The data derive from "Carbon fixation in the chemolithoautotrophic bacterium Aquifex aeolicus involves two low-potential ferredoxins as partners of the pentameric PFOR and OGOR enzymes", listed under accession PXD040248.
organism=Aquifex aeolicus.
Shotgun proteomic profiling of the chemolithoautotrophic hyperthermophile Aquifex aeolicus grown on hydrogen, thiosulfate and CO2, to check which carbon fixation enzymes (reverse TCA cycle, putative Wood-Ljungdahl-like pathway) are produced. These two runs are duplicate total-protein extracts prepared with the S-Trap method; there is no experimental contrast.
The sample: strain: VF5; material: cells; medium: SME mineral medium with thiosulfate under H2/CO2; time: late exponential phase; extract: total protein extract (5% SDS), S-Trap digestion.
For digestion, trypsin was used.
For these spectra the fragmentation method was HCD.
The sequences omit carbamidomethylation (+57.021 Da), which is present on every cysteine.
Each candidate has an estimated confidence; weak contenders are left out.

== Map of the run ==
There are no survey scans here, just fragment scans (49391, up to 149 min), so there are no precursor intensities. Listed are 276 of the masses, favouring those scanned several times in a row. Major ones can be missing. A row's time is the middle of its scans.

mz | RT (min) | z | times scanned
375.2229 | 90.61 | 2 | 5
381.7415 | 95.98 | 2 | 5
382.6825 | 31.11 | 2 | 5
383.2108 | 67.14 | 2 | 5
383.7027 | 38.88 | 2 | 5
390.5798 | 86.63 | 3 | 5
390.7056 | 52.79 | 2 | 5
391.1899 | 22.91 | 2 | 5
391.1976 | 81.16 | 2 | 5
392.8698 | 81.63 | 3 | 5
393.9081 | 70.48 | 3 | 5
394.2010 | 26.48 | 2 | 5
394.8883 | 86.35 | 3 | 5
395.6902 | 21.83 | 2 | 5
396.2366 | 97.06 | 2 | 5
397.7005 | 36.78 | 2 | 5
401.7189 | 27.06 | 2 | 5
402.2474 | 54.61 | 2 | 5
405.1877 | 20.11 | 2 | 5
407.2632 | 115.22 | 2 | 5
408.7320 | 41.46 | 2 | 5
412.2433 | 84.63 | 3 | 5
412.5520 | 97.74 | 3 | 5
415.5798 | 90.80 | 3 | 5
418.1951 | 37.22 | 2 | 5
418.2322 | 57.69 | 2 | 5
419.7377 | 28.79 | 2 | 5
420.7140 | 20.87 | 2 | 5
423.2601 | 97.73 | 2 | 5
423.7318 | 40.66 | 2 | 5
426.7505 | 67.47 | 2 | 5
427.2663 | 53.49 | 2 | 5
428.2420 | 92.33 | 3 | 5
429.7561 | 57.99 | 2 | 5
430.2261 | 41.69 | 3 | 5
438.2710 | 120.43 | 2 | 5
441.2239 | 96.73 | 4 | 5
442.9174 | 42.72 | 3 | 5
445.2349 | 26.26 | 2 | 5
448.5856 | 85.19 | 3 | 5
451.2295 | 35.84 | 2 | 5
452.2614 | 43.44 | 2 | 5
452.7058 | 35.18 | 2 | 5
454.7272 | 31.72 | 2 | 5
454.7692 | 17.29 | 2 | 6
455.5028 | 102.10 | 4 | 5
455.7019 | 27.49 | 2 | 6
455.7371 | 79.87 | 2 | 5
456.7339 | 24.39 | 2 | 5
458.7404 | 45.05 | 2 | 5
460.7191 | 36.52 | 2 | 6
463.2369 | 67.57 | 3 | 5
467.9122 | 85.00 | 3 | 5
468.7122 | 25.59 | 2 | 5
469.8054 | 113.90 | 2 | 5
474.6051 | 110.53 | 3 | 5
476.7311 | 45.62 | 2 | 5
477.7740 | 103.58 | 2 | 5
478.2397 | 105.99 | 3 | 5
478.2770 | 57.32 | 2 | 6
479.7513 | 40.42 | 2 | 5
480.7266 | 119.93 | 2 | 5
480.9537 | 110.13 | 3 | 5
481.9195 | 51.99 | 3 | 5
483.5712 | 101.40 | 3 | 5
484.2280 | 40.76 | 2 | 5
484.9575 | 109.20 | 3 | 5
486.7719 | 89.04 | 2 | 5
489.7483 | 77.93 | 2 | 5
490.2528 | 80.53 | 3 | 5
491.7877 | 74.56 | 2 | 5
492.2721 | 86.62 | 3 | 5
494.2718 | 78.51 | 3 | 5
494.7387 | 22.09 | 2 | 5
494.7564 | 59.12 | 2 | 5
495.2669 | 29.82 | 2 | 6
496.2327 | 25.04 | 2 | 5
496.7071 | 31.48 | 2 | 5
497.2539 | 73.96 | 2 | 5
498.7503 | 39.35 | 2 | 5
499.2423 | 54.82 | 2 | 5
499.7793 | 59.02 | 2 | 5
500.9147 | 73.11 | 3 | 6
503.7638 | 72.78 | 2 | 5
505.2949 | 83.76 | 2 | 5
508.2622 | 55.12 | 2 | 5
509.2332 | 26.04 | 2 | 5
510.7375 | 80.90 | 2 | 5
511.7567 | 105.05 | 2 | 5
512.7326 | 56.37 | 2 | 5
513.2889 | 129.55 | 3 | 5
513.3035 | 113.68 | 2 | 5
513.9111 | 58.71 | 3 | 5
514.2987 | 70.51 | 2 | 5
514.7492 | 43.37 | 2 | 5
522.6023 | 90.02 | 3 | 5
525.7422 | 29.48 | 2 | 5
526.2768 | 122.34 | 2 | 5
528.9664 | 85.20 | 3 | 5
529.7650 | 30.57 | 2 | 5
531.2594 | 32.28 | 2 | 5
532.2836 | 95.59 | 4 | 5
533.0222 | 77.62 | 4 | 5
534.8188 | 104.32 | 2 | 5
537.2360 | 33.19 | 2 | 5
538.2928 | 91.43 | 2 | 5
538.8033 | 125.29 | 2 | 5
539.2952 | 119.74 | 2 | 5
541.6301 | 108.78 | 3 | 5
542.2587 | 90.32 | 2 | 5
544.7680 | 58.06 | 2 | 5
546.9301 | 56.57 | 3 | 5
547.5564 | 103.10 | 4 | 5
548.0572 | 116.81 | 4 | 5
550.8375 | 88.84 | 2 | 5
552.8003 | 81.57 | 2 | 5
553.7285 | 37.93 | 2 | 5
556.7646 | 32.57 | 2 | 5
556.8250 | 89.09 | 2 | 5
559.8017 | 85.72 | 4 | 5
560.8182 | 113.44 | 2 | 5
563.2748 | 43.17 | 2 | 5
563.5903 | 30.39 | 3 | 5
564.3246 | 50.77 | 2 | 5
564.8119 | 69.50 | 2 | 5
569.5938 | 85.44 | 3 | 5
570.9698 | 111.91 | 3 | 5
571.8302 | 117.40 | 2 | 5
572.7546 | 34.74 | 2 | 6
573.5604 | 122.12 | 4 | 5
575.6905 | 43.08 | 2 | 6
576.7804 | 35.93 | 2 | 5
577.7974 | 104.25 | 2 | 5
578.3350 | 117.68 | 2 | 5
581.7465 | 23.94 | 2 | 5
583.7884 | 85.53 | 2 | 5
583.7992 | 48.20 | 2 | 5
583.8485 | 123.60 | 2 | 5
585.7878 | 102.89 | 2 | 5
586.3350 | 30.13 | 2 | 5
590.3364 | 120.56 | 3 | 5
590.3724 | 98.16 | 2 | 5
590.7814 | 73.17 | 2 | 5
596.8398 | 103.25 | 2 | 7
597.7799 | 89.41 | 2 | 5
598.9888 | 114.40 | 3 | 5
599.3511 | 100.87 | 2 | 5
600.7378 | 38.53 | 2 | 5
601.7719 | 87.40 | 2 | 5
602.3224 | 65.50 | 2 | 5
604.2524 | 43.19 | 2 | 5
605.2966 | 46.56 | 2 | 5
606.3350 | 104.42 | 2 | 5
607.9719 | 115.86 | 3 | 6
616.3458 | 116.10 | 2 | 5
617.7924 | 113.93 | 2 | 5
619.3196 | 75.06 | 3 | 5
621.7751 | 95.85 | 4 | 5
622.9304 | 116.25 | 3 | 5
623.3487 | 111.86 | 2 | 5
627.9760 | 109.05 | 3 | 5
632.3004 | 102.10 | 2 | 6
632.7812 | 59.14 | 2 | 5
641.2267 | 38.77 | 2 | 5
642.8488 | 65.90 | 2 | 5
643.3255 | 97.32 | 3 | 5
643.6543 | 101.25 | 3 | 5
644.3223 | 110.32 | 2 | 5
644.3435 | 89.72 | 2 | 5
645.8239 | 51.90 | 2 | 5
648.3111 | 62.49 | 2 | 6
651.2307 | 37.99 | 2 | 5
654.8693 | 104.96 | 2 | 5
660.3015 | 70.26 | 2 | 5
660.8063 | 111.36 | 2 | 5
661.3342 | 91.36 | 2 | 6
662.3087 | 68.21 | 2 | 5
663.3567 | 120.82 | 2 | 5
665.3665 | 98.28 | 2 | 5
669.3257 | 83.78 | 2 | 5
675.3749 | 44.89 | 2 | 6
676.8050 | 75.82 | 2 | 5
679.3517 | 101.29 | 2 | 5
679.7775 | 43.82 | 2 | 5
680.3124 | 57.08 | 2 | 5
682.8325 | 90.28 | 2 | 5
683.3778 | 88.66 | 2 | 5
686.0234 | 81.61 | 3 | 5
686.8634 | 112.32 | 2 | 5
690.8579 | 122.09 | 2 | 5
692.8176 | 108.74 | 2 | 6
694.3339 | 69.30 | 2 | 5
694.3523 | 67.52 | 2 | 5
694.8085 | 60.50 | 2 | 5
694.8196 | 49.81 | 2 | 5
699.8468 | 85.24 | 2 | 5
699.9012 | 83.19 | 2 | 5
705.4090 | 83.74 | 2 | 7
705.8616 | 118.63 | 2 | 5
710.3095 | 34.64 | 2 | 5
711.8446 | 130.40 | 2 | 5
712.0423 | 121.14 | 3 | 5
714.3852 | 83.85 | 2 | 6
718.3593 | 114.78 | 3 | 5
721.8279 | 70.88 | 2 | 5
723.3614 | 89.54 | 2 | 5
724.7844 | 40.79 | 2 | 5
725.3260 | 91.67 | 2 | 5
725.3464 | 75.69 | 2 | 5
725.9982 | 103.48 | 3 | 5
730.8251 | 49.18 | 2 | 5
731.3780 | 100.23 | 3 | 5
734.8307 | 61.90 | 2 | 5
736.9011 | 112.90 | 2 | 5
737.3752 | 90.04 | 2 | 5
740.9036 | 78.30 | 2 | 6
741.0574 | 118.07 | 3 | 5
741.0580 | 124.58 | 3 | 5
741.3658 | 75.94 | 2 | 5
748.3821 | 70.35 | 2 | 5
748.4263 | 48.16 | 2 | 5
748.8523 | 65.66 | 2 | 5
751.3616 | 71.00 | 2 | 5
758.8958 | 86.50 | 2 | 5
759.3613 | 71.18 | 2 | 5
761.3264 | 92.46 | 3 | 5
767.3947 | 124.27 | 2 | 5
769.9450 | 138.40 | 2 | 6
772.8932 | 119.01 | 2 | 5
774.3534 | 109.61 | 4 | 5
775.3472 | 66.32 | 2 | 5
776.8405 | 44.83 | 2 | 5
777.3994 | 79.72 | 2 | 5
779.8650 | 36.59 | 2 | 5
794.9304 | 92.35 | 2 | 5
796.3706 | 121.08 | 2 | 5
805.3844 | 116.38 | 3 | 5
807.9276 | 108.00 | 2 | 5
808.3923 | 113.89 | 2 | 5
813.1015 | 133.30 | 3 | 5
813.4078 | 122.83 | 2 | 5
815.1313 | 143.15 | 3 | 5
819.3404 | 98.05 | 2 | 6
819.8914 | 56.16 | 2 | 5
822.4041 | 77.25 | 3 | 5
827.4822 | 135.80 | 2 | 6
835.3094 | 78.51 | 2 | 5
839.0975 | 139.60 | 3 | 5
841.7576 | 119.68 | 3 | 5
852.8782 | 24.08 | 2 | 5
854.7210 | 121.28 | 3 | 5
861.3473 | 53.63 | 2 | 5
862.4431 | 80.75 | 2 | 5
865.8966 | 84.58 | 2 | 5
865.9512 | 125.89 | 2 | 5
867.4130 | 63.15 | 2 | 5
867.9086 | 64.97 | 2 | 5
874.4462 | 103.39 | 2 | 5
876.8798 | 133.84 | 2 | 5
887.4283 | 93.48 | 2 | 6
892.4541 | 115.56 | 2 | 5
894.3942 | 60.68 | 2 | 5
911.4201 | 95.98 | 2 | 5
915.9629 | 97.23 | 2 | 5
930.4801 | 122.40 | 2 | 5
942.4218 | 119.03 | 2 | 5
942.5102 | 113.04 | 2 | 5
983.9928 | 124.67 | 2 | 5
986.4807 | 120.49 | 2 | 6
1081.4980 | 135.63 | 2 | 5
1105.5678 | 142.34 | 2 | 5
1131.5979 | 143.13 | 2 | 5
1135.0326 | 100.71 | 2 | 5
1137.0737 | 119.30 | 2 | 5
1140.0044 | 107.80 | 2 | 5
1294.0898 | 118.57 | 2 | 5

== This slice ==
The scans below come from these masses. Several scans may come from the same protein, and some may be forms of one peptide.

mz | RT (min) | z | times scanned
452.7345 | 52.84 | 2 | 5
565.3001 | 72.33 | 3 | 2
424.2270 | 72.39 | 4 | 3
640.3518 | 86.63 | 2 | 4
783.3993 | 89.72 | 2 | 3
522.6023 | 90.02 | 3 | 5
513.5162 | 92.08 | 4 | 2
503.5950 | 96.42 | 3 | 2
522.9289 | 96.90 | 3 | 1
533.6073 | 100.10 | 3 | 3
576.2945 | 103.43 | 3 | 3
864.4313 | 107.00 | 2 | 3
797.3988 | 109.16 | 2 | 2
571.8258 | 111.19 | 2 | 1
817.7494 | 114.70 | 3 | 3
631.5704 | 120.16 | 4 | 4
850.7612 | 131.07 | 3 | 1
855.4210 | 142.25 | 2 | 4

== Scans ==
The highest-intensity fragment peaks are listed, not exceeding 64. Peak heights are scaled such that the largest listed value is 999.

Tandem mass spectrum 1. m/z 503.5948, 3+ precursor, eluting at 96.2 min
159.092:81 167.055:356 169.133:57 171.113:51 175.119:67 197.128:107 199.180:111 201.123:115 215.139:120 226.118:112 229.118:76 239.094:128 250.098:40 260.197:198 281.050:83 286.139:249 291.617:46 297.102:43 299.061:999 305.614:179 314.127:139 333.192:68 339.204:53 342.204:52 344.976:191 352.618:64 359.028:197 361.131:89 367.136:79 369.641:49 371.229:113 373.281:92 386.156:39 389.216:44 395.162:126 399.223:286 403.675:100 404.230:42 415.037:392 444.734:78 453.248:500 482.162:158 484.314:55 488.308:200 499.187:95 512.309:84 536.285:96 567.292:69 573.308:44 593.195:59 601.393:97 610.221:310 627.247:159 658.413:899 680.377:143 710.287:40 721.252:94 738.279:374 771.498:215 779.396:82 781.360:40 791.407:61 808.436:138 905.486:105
Suggested sequence: DNHDQQLGIDIIK [99%]
Matched peaks: 260.197 y2; 286.139 int(GID); 297.102 b5-NH3^2; 305.614 b5^2; 342.204 int(IDI); 361.131 b6-NH3^2; 367.136 b3; 369.641 b6^2; 373.281 y3; 399.223 int(LGID); 482.162 b4; 488.308 y4; 593.195 b5-NH3; 601.393 y5; 610.221 b5; 658.413 y6; 710.287 a6; 721.252 b6-NH3; 738.279 b6; 771.498 y7

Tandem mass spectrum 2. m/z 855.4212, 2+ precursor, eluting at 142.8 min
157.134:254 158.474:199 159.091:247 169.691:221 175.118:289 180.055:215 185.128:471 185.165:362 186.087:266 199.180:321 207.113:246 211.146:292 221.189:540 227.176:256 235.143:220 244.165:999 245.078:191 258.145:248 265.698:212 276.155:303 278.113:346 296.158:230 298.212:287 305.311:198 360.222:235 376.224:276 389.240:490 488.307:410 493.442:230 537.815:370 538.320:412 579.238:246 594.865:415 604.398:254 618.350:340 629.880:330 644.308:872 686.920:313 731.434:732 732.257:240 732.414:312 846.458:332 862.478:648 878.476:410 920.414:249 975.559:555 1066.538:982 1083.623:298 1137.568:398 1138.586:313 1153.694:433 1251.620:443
Suggested sequence: (pyro)-QIAYNAGYDGSVVLEK [99%]
Matched peaks: 207.113 b2-H2O; 258.145 y2-H2O; 276.155 y2; 296.158 b3; 389.240 y3; 488.307 y4; 644.308 b6; 731.434 y7; 846.458 y8; 1066.538 y10; 1137.568 y11; 1251.620 y12

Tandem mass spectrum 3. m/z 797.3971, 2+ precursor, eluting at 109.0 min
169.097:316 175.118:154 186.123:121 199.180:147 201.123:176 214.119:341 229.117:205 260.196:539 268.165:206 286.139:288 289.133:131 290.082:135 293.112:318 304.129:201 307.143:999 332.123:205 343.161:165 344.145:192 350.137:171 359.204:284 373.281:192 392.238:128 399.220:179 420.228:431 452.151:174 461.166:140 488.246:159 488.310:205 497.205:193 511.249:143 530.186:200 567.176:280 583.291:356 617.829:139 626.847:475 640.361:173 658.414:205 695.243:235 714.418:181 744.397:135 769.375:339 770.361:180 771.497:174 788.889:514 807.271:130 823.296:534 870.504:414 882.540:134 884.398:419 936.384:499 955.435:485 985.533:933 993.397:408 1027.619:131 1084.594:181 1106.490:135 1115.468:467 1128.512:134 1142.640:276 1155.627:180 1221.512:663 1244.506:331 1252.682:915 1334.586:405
Compared with scan 1, this peptide measures about 85.02 Da heavier. Shared peaks include scan 1's y2, y3, y4, y6 and y7. Shifted by that mass: that scan's b3 to 452.151 (b4 here), b4 to 567.176 (b5 here), b5 to 695.243 (b6 here), b6 to 823.296 (b7 here).
Suggested sequence: (fo)-GDNHDQQLGIDIIK [50%]
Matched peaks: 260.196 y2; 286.139 int(GID); 373.281 y3; 452.151 b4; 488.310 y4; 497.205 b9^2; 567.176 b5; 640.361 y11^2; 658.414 y6; 695.243 b6; 771.497 y7; 788.889 parent-NH3^2; 823.296 b7; 882.540 y8-NH3; 936.384 b8; 993.397 b9; 1027.619 y9; 1106.490 b10; 1142.640 y10; 1221.512 b11; 1334.586 b12

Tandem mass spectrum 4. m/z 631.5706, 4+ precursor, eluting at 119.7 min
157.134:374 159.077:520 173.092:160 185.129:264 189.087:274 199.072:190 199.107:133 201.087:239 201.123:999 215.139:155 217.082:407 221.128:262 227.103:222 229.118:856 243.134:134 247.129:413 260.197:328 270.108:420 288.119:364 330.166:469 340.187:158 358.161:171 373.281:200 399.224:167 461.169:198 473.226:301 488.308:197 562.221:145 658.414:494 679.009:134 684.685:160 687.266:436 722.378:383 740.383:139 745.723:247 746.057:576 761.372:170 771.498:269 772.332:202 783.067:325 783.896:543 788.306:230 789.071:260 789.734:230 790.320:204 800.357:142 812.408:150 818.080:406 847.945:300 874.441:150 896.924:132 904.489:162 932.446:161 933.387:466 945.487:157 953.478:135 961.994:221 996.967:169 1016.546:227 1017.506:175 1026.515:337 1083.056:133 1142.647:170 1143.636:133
Relative to scan 1, this peptide measures about 1014.49 Da heavier. Recurring here: scan 1's y2, y3, y4, y6 and y7.
Suggested sequence: ASEALEDLKGDN(deam)HDQQLGIDIIK [65%]; or ASEALEDLKGDNHDQ(deam)QLGIDIIK [15%]; or ASEALEDLKGDNHDQQ(deam)LGIDIIK [10%]
Matched peaks (first sequence): 159.077 b2; 260.197 y2; 270.108 b3-H2O; 288.119 b3; 358.161 int(LED); 373.281 y3; 399.224 int(LGID); 488.308 y4; 658.414 y6; 684.685 y18^3; 722.378 y19^3; 746.057 y20^3; 771.498 y7; 783.896 y14^2; 789.071 y21^3; 818.080 y22^3; 847.945 y15^2; 904.489 y16^2; 953.478 y17-NH3^2; 961.994 y17^2; 1017.506 y18-H2O^2; 1026.515 y18^2; 1083.056 y19^2; 1142.647 y10

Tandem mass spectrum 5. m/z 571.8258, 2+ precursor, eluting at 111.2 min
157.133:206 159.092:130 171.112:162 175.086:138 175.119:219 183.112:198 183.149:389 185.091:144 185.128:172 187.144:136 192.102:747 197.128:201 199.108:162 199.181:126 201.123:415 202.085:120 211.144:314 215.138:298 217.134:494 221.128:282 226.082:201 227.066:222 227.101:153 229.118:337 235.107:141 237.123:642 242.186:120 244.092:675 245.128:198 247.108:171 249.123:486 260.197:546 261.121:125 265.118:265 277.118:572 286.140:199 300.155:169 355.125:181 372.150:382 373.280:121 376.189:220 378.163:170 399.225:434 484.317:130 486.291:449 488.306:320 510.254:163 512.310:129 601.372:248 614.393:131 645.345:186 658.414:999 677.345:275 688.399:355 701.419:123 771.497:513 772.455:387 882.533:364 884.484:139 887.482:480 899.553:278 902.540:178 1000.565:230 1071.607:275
Compared with scan 1, the neutral mass is about 366.13 Da lighter. Recurring here: scan 1's y2, y3, y4, y6 and y7. Moved by the same mass: that scan's b5 to 244.092 (b2 here), b6 to 372.150 (b3 here).
Suggested sequence: DQQLGIDIIK [99%]
Matched peaks: 226.082 b2-H2O; 227.066 b2-NH3; 242.186 y2-H2O; 244.092 b2; 260.197 y2; 286.140 int(GID); 355.125 b3-NH3; 372.150 b3; 373.280 y3; 399.225 int(LGID); 488.306 y4; 658.414 y6; 771.497 y7; 882.533 y8-NH3; 899.553 y8

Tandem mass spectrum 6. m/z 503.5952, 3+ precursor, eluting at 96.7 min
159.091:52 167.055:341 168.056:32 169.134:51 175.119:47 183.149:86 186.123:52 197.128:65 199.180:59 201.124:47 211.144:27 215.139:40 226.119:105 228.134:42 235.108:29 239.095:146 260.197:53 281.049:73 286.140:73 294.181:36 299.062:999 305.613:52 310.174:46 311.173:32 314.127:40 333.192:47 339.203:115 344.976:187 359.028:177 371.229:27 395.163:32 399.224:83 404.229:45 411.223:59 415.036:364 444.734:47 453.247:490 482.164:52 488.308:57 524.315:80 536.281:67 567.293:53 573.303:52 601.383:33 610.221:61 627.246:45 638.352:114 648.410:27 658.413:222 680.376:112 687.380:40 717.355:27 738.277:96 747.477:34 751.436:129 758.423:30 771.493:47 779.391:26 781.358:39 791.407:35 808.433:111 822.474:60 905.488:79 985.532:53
Same precursor as scan 1 and at about the same time. Recurring here: that scan's b5, b5^2, b6, y2, y4, y5, y6 and y7.
Suggested sequence: DNHDQQLGIDIIK [90%]
Matched peaks: 260.197 y2; 305.613 b5^2; 482.164 b4; 488.308 y4; 601.383 y5; 610.221 b5; 658.413 y6; 738.277 b6; 771.493 y7

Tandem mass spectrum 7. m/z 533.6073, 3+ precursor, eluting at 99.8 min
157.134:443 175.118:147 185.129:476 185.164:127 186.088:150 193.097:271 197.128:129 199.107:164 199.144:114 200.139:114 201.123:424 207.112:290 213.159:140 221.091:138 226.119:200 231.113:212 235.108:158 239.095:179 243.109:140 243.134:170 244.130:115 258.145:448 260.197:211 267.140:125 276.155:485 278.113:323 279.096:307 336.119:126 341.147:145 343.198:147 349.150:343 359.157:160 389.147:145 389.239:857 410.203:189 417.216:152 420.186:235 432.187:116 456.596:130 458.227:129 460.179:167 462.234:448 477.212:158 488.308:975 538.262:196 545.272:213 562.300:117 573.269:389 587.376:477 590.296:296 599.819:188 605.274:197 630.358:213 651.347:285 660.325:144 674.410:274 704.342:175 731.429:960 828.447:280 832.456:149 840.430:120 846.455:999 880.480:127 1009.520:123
Relative to scan 2, this peptide measures about 111.03 Da lighter. The peaks in common include that scan's y2, y3, y4, y7 and y8. Moved by the same mass: that scan's b3 to 185.129 (b2 here).
Suggested sequence: IAYNAGYDGSVVLEK [99%]
Matched peaks: 157.134 a2; 185.129 b2; 185.164 int(VL-CO); 186.088 int(NA); 193.097 int(GY-CO); 199.144 int(VV); 207.112 int(AY-CO); 213.159 int(VL); 221.091 int(GY); 226.119 int(GSV-H2O); 235.108 int(AY); 243.109 int(NAG); 243.134 int(LE); 244.130 int(GSV); 258.145 y2-H2O; 276.155 y2; 278.113 int(YN); 279.096 int(YD); 336.119 int(GYD); 343.198 int(GSVV); 349.150 int(AYN); 359.157 int(DGSV); 389.239 y3; 420.186 int(AYNA); 462.234 b4; 488.308 y4; 562.300 a6; 573.269 b6-NH3; 587.376 y5; 590.296 b6; 674.410 y6; 731.429 y7; 828.447 y8-H2O; 846.455 y8; 1009.520 y9

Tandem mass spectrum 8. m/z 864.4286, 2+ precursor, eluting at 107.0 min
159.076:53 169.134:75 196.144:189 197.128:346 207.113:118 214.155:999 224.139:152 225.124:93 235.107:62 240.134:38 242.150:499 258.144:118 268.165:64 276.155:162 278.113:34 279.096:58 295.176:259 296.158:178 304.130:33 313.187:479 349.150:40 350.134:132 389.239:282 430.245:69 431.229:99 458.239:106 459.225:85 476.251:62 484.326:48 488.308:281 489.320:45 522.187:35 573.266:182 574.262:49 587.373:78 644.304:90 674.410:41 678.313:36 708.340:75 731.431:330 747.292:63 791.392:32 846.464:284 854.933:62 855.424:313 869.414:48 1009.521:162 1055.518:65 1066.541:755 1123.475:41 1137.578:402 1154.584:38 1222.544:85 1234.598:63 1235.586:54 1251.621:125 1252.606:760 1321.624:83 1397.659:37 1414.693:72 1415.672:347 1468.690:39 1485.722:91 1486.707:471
Relative to scan 2, the neutral mass is about 18.01 Da heavier. Shared peaks include that scan's y2, y3, y4, y7, y8, y10 and y11.
Suggested sequence: QIAYN(deam)AGYDGSVVLEK [99%]
Matched peaks: 207.113 int(AY-CO); 214.155 a2; 224.139 b2-H2O; 225.124 b2-NH3; 235.107 int(AY); 242.150 b2; 258.144 y2-H2O; 276.155 y2; 279.096 int(YN(deam)); 295.176 b3-H2O; 296.158 b3-NH3; 313.187 b3; 350.134 int(AYN(deam)); 389.239 y3; 458.239 b4-H2O; 459.225 b4-NH3; 476.251 b4; 488.308 y4; 573.266 b5-H2O; 587.373 y5; 644.304 b6-H2O; 674.410 y6; 708.340 y13^2; 731.431 y7; 791.392 y15-H2O^2; 846.464 y8; 855.424 parent-H2O^2; 1009.521 y9; 1066.541 y10; 1123.475 b11-H2O; 1137.578 y11; 1222.544 b12-H2O; 1234.598 y12-H2O; 1235.586 y12-NH3; 1252.606 y12; 1397.659 y13-H2O; 1415.672 y13; 1468.690 y14-H2O; 1486.707 y14

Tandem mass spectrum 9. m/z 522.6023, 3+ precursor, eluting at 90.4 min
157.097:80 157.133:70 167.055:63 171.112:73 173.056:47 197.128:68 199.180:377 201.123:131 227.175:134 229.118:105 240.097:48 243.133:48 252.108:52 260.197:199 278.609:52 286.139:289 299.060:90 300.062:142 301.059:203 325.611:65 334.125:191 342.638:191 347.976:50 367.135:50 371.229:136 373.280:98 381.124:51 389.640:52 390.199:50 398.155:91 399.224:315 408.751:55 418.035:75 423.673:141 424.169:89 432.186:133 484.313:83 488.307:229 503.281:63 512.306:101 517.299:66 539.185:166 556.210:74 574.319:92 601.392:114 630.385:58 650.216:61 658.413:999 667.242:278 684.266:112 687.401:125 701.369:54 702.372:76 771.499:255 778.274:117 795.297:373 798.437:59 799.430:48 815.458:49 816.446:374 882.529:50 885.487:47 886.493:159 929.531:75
Relative to scan 6, the neutral mass is about 57.02 Da heavier. The peaks in common include that scan's y2, y4, y5, y6 and y7. Moved by the same mass, divided by the ion's charge: scan 6's b4 to 539.185 (b5 here), b5 to 667.242 (b6 here), b5^2 to 334.125 (b6^2 here), b6 to 795.297 (b7 here).
Suggested sequence: GDNHDQQLGIDIIK [99%]
Matched peaks: 173.056 b2; 260.197 y2; 286.139 int(GID); 325.611 b6-NH3^2; 334.125 b6^2; 367.135 int(DNH); 373.280 y3; 389.640 b7-NH3^2; 398.155 b7^2; 399.224 int(LGID); 488.307 y4; 539.185 b5; 601.392 y5; 650.216 b6-NH3; 658.413 y6; 667.242 b6; 771.499 y7; 778.274 b7-NH3; 795.297 b7; 882.529 y8-NH3

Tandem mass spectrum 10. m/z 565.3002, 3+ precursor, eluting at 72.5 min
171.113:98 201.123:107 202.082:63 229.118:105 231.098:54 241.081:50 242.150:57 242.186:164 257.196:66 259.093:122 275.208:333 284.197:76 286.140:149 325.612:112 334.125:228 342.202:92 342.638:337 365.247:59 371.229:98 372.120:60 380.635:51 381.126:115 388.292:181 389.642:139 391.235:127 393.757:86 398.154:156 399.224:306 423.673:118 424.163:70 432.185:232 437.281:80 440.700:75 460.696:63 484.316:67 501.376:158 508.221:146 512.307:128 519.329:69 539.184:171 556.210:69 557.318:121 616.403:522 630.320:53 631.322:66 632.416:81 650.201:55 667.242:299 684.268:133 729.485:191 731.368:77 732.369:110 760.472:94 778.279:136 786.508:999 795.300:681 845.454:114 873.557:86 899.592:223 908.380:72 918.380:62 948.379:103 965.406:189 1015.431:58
Relative to scan 9, this peptide measures about 128.09 Da heavier. The peaks in common include scan 9's b5, b6, b6^2, b7 and b7^2. Moved by the same mass: scan 9's y2 to 388.292 (y3 here), y3 to 501.376 (y4 here), y4 to 616.403 (y5 here), y5 to 729.485 (y6 here), y6 to 786.508 (y7 here).
Suggested sequence: GDNHDQQLGIDIIKK [99%]
Matched peaks: 171.113 int(LG); 201.123 int(ID-CO); 229.118 int(ID); 242.150 int(QL); 242.186 int(IK); 257.196 y2-H2O; 275.208 y2; 284.197 int(LGI); 286.140 int(GID); 325.612 b6-NH3^2; 334.125 b6^2; 342.202 int(IDI); 365.247 y6^2; 388.292 y3; 389.642 b7-NH3^2; 393.757 y7^2; 398.154 b7^2; 399.224 int(LGID); 501.376 y4; 539.184 b5; 616.403 y5; 667.242 b6; 729.485 y6; 778.279 b7-NH3; 786.508 y7; 795.300 b7; 899.592 y8; 908.380 b8; 948.379 b9-NH3; 965.406 b9

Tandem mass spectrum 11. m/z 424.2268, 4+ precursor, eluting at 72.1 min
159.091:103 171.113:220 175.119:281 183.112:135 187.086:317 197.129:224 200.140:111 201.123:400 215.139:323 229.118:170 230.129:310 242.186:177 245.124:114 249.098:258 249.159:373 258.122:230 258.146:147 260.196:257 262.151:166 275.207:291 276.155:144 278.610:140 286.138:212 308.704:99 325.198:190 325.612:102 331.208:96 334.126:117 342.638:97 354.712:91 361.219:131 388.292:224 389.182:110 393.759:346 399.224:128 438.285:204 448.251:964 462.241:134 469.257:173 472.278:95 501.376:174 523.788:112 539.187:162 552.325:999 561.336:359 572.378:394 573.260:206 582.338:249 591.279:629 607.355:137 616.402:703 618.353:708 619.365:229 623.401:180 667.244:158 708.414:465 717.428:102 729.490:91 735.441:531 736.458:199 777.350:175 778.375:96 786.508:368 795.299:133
The same neutral mass as scan 10, at another charge and at about the same time. The peaks in common include that scan's b7, y2, y3, y4, y5, y6, y7 and y7^2.
Suggested sequence: GDNHDQQLGIDIIKK [99%]
Matched peaks: 275.207 y2; 308.704 y5^2; 325.612 b6-NH3^2; 334.126 b6^2; 388.292 y3; 393.759 y7^2; 501.376 y4; 539.187 b5; 616.402 y5; 667.244 b6; 729.490 y6; 786.508 y7; 795.299 b7

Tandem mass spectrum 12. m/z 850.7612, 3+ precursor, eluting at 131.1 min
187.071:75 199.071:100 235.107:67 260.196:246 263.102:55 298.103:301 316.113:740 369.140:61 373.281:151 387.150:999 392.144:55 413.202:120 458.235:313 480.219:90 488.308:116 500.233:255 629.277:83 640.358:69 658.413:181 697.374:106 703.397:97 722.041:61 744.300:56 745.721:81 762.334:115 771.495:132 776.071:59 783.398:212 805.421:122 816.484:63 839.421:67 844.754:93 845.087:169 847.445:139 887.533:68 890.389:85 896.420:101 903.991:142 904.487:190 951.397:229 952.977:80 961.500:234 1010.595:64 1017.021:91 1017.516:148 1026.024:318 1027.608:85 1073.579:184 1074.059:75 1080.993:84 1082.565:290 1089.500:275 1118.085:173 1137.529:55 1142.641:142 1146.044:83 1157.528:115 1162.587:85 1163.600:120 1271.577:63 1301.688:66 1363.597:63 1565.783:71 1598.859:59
Against scan 9, the neutral mass is about 984.48 Da heavier. The peaks in common include that scan's y2, y3, y4, y6 and y7. Moved by the same mass, divided by the ion's charge: scan 9's b2 to 1157.528 (b11 here), b7^2 to 890.389 (b16^2 here).
Suggested sequence: (fo)-ASEALEDLKGDNHDQQLGIDIIK [85%]
Matched peaks: 187.071 b2; 260.196 y2; 298.103 b3-H2O; 316.113 b3; 369.140 b4-H2O; 373.281 y3; 387.150 b4; 488.308 y4; 500.233 b5; 629.277 b6; 640.358 y11^2; 658.413 y6; 697.374 y12^2; 744.300 b7; 745.721 y20^3; 762.334 b14^2; 771.495 y7; 783.398 y14^2; 844.754 parent-H2O^3; 845.087 parent-NH3^3; 847.445 y15^2; 890.389 b16^2; 903.991 y16^2; 904.487 y16^2 M+1; 952.977 y17-NH3^2; 961.500 y17^2; 1010.595 y9-NH3; 1017.021 y18-H2O^2; 1017.516 y18-NH3^2; 1026.024 y18^2; 1027.608 y9; 1074.059 y19-NH3^2; 1080.993 b20-NH3^2; 1082.565 y19^2; 1089.500 b20^2; 1118.085 y20^2; 1137.529 b21-NH3^2; 1142.641 y10; 1146.044 b21^2; 1157.528 b11; 1271.577 b12; 1565.783 y14

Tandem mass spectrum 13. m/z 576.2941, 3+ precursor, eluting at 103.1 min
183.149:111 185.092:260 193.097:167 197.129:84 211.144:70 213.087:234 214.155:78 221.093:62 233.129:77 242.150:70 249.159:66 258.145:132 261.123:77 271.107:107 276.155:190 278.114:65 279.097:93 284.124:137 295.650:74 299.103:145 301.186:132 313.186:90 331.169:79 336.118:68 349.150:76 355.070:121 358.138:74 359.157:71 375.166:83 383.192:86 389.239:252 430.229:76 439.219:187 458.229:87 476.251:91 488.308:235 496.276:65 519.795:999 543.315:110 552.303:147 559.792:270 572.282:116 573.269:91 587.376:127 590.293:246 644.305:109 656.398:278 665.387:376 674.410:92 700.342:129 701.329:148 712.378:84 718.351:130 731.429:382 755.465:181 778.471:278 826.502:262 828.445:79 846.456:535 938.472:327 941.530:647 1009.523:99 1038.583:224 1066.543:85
Compared with scan 8, this peptide measures about 0.98 Da lighter. Recurring here: that scan's y3, y4, y5, y6, y7, y8, y9 and y10.
Suggested sequence: QIAYNAGYDGSVVLEK [99%]
Matched peaks: 214.155 a2; 242.150 b2; 258.145 y2-H2O; 276.155 y2; 313.186 b3; 336.118 int(GYD); 349.150 int(AYN); 359.157 int(DGSV); 389.239 y3; 476.251 b4; 488.308 y4; 572.282 b5-H2O; 573.269 b5-NH3; 587.376 y5; 590.293 b5; 644.305 b6-NH3; 656.398 y6-H2O; 674.410 y6; 700.342 b7-H2O; 701.329 b7-NH3; 718.351 b7; 731.429 y7; 828.445 y8-H2O; 846.456 y8; 1009.523 y9; 1066.543 y10

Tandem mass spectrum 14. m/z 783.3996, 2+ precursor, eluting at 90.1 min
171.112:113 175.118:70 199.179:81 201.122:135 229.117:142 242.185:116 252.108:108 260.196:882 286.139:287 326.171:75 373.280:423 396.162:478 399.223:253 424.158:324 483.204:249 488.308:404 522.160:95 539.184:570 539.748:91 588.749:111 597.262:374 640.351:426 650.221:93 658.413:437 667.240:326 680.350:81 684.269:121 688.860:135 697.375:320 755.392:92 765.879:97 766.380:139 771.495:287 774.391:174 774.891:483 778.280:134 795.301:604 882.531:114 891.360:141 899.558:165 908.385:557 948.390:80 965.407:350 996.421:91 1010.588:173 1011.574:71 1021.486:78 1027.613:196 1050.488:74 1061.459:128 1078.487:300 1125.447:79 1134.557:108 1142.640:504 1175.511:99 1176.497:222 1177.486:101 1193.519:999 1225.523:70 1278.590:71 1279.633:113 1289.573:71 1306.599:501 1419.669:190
The same neutral mass as scan 9, in a different charge state and at about the same time. Recurring here: scan 9's b5, b6, b7, y2, y3, y4, y6 and y7.
Suggested sequence: GDNHDQQLGIDIIK [99%]
Matched peaks: 171.112 int(LG); 201.122 int(ID-CO); 229.117 int(ID); 242.185 y2-H2O; 252.108 int(NH); 260.196 y2; 286.139 int(GID); 373.280 y3; 396.162 a4; 399.223 int(LGID); 424.158 b4; 483.204 b9^2; 488.308 y4; 522.160 b5-NH3; 539.184 b5; 539.748 b10^2; 588.749 b11-NH3^2; 597.262 b11^2; 640.351 y11^2; 650.221 b6-NH3; 658.413 y6; 667.240 b6; 688.860 y12-NH3^2; 697.375 y12^2; 771.495 y7; 774.391 parent-H2O^2; 774.891 parent-NH3^2; 778.280 b7-NH3; 795.301 b7; 882.531 y8-NH3; 891.360 b8-NH3; 899.558 y8; 908.385 b8; 965.407 b9; 1010.588 y9-NH3; 1027.613 y9; 1050.488 a10; 1061.459 b10-NH3; 1078.487 b10; 1142.640 y10; 1175.511 b11-H2O; 1176.497 b11-NH3; 1193.519 b11; 1289.573 b12-NH3; 1306.599 b12

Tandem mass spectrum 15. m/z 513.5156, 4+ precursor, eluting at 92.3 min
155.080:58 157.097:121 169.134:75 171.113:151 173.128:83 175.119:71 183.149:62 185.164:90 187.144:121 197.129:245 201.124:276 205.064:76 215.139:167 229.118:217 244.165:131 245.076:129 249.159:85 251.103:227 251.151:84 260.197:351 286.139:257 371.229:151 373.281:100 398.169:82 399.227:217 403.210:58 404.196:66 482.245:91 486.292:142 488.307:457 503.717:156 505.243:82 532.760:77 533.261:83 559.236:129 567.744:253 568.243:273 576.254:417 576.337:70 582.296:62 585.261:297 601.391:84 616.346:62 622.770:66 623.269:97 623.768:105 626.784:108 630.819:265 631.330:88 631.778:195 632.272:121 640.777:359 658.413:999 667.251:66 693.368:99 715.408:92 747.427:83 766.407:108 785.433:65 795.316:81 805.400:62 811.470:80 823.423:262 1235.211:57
Compared with scan 9, this peptide measures about 485.25 Da heavier. Shared peaks include scan 9's y2, y3, y4, y5 and y6. Moved by the same mass, divided by the ion's charge: scan 9's b7^2 to 640.777 (b11^2 here).
Suggested sequence: EDLKGDNHDQQLGIDIIK [90%]
Matched peaks: 187.144 y3^2; 245.076 b2; 260.197 y2; 286.139 int(GID); 373.281 y3; 488.307 y4; 503.717 b9-H2O^2; 567.744 b10-H2O^2; 568.243 b10-H2O^2 M+1; 601.391 y5; 631.778 b11-H2O^2; 640.777 b11^2; 658.413 y6

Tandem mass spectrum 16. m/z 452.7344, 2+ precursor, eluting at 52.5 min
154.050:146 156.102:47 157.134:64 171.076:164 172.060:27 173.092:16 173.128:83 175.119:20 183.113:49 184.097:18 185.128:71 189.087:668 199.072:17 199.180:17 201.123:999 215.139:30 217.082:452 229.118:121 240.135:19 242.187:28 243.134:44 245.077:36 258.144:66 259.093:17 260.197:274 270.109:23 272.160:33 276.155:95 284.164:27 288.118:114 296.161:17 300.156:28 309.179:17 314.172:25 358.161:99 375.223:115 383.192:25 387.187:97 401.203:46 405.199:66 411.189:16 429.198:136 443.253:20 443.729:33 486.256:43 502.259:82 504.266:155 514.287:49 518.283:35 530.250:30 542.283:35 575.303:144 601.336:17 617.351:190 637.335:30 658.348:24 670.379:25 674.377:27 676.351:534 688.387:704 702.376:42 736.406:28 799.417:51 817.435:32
Suggested sequence: SEALEDLK [99%]
Matched peaks: 157.134 int(AL-CO); 185.128 int(AL); 189.087 a2; 199.072 b2-H2O; 201.123 int(DL-CO); 215.139 int(LE-CO); 217.082 b2; 229.118 int(DL); 242.187 y2-H2O; 243.134 int(LE); 245.077 int(ED); 260.197 y2; 270.109 b3-H2O; 288.118 b3; 296.161 int(EAL-H2O); 309.179 y5^2; 314.172 int(EAL); 358.161 int(LED); 375.223 y3; 383.192 b4-H2O; 401.203 b4; 429.198 int(ALED); 443.729 parent-H2O^2; 486.256 y4-H2O; 504.266 y4; 530.250 b5; 617.351 y5; 670.379 y6-H2O; 688.387 y6; 799.417 y7-H2O; 817.435 y7

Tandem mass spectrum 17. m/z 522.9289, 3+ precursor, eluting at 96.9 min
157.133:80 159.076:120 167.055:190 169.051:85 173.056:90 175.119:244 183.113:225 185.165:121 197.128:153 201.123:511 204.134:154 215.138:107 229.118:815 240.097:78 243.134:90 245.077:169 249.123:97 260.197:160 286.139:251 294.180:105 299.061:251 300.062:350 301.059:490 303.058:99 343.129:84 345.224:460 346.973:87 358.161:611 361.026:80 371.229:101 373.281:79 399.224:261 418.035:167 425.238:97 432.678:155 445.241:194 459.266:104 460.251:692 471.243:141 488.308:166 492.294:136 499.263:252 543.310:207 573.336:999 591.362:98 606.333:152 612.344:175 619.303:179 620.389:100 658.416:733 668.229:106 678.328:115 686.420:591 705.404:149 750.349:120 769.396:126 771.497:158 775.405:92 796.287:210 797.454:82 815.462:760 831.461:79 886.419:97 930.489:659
Against scan 9, the neutral mass is about 0.98 Da heavier. The peaks in common include that scan's b2, y2, y3, y4, y6 and y7. Shifted by that mass: scan 9's b6 to 668.229, b7 to 796.287.
Suggested sequence: GDN(deam)HDQQLGIDIIK [65%]; or GDNHDQ(deam)QLGIDIIK [20%]
Matched peaks (first sequence): 173.056 b2; 260.197 y2; 373.281 y3; 488.308 y4; 658.416 y6; 668.229 b6; 771.497 y7; 796.287 b7

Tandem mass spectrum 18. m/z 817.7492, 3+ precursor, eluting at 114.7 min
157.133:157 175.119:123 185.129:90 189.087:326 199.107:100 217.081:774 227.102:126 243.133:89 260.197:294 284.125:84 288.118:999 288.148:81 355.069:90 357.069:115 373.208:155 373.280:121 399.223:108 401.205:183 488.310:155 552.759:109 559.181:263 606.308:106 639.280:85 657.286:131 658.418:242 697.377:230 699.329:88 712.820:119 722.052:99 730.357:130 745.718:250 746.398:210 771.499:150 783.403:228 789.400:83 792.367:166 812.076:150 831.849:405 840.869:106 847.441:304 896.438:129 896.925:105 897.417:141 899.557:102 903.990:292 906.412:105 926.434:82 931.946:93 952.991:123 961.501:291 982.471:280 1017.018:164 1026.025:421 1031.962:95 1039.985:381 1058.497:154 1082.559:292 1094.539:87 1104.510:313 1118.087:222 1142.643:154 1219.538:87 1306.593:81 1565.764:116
Against scan 15, this peptide measures about 400.19 Da heavier. Recurring here: that scan's y2, y3, y4 and y6. Shifted by that mass, divided by the ion's charge: scan 15's b11^2 to 840.869 (b15^2 here).
Suggested sequence: SEALEDLKGDNHDQQLGIDIIK [99%]
Matched peaks: 157.133 int(AL-CO); 185.129 int(AL); 189.087 a2; 217.081 b2; 243.133 int(LE); 260.197 y2; 288.118 b3; 373.208 a4; 373.280 y3; 399.223 int(LGID); 401.205 b4; 488.310 y4; 658.418 y6; 697.377 y12^2; 712.820 b13^2; 771.499 y7; 783.403 y14^2; 812.076 parent-NH3^3; 840.869 b15^2; 847.441 y15^2; 897.417 b16^2; 899.557 y8; 903.990 y16^2; 926.434 b9-NH3; 952.991 y17-NH3^2; 961.501 y17^2; 982.471 b18^2; 1017.018 y18-H2O^2; 1026.025 y18^2; 1039.985 b19^2; 1058.497 b10; 1082.559 y19^2; 1118.087 y20^2; 1142.643 y10

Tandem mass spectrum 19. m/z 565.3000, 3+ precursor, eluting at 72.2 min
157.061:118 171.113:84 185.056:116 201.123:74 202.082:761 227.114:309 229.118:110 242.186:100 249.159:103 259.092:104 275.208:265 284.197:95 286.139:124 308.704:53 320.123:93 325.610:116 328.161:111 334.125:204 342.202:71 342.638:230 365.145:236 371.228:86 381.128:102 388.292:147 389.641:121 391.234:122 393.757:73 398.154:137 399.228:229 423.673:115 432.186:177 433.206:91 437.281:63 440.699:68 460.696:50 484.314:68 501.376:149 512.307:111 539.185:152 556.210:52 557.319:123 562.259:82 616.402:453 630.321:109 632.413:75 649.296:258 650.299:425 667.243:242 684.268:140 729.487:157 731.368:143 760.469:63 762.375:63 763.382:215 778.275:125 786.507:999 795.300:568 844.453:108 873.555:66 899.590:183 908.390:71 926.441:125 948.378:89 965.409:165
Same neutral mass as scan 11, at another charge and at about the same time. The peaks in common include that scan's y2, y3, y4, y5, y5^2, y6, y7 and y7^2.
Suggested sequence: GDNHDQQLGIDIIKK [99%]
Matched peaks: 171.113 int(LG); 201.123 int(ID-CO); 229.118 int(ID); 242.186 int(IK); 275.208 y2; 284.197 int(LGI); 286.139 int(GID); 308.704 y5^2; 325.610 b6-NH3^2; 334.125 b6^2; 342.202 int(IDI); 388.292 y3; 389.641 b7-NH3^2; 393.757 y7^2; 398.154 b7^2; 501.376 y4; 539.185 b5; 616.402 y5; 667.243 b6; 729.487 y6; 778.275 b7-NH3; 786.507 y7; 795.300 b7; 899.590 y8; 908.390 b8; 948.378 b9-NH3; 965.409 b9

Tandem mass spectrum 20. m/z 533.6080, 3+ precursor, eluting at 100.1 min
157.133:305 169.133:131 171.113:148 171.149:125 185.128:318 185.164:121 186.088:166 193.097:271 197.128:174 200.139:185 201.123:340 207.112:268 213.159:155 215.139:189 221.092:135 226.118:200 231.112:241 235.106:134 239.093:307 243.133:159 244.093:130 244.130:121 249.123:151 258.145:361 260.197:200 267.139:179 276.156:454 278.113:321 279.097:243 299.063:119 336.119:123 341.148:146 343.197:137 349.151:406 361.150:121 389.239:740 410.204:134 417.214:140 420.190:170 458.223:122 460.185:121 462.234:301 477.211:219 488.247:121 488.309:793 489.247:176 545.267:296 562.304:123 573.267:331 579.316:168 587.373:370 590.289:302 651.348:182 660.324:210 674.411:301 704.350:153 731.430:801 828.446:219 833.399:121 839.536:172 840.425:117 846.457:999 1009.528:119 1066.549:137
The same precursor as scan 7 and at about the same time. Recurring here: scan 7's y2, y3, y4, y5, y6, y7, y8 and y9.
Suggested sequence: IAYNAGYDGSVVLEK [99%]
Matched peaks: 157.133 a2; 185.128 b2; 185.164 int(VL-CO); 186.088 int(NA); 193.097 int(GY-CO); 207.112 int(AY-CO); 213.159 int(VL); 215.139 int(LE-CO); 221.092 int(GY); 226.118 int(GSV-H2O); 235.106 int(AY); 243.133 int(LE); 244.130 int(GSV); 258.145 y2-H2O; 276.156 y2; 278.113 int(YN); 279.097 int(YD); 336.119 int(GYD); 343.197 int(GSVV); 349.151 int(AYN); 389.239 y3; 420.190 int(AYNA); 462.234 b4; 488.309 y4; 573.267 b6-NH3; 587.373 y5; 590.289 b6; 674.411 y6; 731.430 y7; 828.446 y8-H2O; 846.457 y8; 1009.528 y9; 1066.549 y10

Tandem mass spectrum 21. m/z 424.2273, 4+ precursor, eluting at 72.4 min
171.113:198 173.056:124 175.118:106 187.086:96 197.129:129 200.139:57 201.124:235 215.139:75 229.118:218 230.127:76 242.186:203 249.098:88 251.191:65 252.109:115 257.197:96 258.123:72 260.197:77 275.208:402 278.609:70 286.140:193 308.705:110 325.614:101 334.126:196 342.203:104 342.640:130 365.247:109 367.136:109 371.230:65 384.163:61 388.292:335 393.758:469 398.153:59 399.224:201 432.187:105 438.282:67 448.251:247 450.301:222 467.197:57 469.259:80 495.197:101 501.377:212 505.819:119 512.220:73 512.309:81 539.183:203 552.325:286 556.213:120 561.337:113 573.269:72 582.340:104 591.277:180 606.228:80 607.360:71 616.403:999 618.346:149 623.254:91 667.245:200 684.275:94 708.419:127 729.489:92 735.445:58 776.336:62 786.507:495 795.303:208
Same neutral mass as scan 10, in a different charge state and at about the same time. Recurring here: that scan's y2, y3, y4, y5, y6, y6^2, y7 and y7^2.
Suggested sequence: GDNHDQQLGIDIIKK [99%]
Matched peaks: 171.113 int(LG); 173.056 b2; 201.124 int(ID-CO); 229.118 int(ID); 242.186 int(IK); 251.191 y4^2; 252.109 int(NH); 257.197 y2-H2O; 275.208 y2; 286.140 int(GID); 308.705 y5^2; 325.614 b6-NH3^2; 334.126 b6^2; 342.203 int(IDI); 365.247 y6^2; 367.136 int(DNH); 388.292 y3; 393.758 y7^2; 398.153 b7^2; 399.224 int(LGID); 450.301 y8^2; 495.197 int(NHDQ); 501.377 y4; 505.819 y9-NH3^2; 539.183 b5; 616.403 y5; 667.245 b6; 729.489 y6; 786.507 y7; 795.303 b7

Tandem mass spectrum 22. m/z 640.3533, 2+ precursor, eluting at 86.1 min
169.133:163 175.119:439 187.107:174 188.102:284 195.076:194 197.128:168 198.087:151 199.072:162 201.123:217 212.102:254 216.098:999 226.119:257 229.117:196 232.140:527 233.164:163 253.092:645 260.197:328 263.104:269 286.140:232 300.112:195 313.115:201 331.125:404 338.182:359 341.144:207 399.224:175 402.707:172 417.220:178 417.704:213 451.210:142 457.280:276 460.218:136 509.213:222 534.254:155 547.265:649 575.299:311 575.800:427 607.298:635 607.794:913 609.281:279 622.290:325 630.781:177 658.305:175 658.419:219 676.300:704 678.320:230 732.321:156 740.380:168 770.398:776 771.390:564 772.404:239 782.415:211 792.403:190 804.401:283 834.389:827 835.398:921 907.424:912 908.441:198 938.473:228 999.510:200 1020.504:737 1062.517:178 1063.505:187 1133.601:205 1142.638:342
Relative to scan 5, this peptide measures about 137.06 Da heavier. Shared peaks include that scan's y2 and y6. Shifted by that mass: scan 5's b3 to 509.213 (b4 here).
Suggested sequence: HDQQLGIDIIK [99%]
Matched peaks: 253.092 b2; 260.197 y2; 509.213 b4; 622.290 b5; 658.419 y6; 792.403 b7; 907.424 b8; 1020.504 b9; 1133.601 b10; 1142.638 y10

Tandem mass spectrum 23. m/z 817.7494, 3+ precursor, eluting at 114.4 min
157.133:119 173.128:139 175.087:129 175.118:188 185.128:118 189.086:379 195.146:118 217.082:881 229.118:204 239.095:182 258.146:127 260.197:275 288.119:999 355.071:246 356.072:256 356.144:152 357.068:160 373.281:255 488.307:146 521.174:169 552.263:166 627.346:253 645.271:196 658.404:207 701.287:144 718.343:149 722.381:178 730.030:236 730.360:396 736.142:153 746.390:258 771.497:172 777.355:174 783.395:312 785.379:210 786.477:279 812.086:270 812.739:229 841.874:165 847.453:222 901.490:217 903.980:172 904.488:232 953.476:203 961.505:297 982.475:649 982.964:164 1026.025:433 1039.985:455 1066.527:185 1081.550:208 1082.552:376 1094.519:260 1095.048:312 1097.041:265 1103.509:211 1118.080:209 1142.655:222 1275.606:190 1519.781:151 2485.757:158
The same precursor as scan 18 and at about the same time. The peaks in common include scan 18's y10, y14^2, y15^2, y16^2, y17^2, y18^2, y19^2 and y20^2.
Suggested sequence: SEALEDLKGDNHDQQLGIDIIK [99%]
Matched peaks: 157.133 int(AL-CO); 185.128 int(AL); 189.086 a2; 217.082 b2; 229.118 int(DL); 260.197 y2; 288.119 b3; 373.281 y3; 488.307 y4; 645.271 b6; 658.404 y6; 771.497 y7; 783.395 y14^2; 812.086 parent-NH3^3; 847.453 y15^2; 903.980 y16^2; 904.488 y16^2 M+1; 961.505 y17^2; 982.475 b18^2; 1026.025 y18^2; 1039.985 b19^2; 1082.552 y19^2; 1118.080 y20^2; 1142.655 y10

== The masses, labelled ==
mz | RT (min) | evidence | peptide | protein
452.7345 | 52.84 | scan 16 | SEALEDLK | groEL
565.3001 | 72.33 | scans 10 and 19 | GDNHDQQLGIDIIKK | groEL
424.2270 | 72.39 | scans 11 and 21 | GDNHDQQLGIDIIKK | groEL
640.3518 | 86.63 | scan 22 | HDQQLGIDIIK | groEL
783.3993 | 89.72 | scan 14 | GDNHDQQLGIDIIK | groEL
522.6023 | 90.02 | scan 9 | GDNHDQQLGIDIIK | groEL
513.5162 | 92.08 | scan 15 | EDLKGDNHDQQLGIDIIK | groEL
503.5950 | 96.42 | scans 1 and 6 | DNHDQQLGIDIIK | groEL
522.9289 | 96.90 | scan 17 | GDN(deam)HDQQLGIDIIK (uncertain) | groEL, if the peptide is right
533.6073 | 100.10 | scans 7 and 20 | IAYNAGYDGSVVLEK | groEL
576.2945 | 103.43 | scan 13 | QIAYNAGYDGSVVLEK | groEL
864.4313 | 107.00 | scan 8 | QIAYN(deam)AGYDGSVVLEK | groEL
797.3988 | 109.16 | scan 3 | (fo)-GDNHDQQLGIDIIK (uncertain) | groEL, if the peptide is right
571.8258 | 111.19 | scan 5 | DQQLGIDIIK | groEL
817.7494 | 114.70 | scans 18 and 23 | SEALEDLKGDNHDQQLGIDIIK | groEL
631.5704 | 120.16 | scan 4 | ASEALEDLKGDN(deam)HDQQLGIDIIK (site uncertain) | groEL
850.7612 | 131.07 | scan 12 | (fo)-ASEALEDLKGDNHDQQLGIDIIK | groEL
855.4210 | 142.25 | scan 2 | (pyro)-QIAYNAGYDGSVVLEK | groEL

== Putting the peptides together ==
- Scans 1, 2, 4, 5, 6, 7, 8, 9, 10, 11, 12, 13, 14, 15, 16, 18, 19, 20, 21, 22 and 23: 11 peptides of Chaperonin GroEL (groEL, O67943). These scans cover residues 422-445 and 453-468 of its 545 residues. Scans 3 and 17 may belong here too.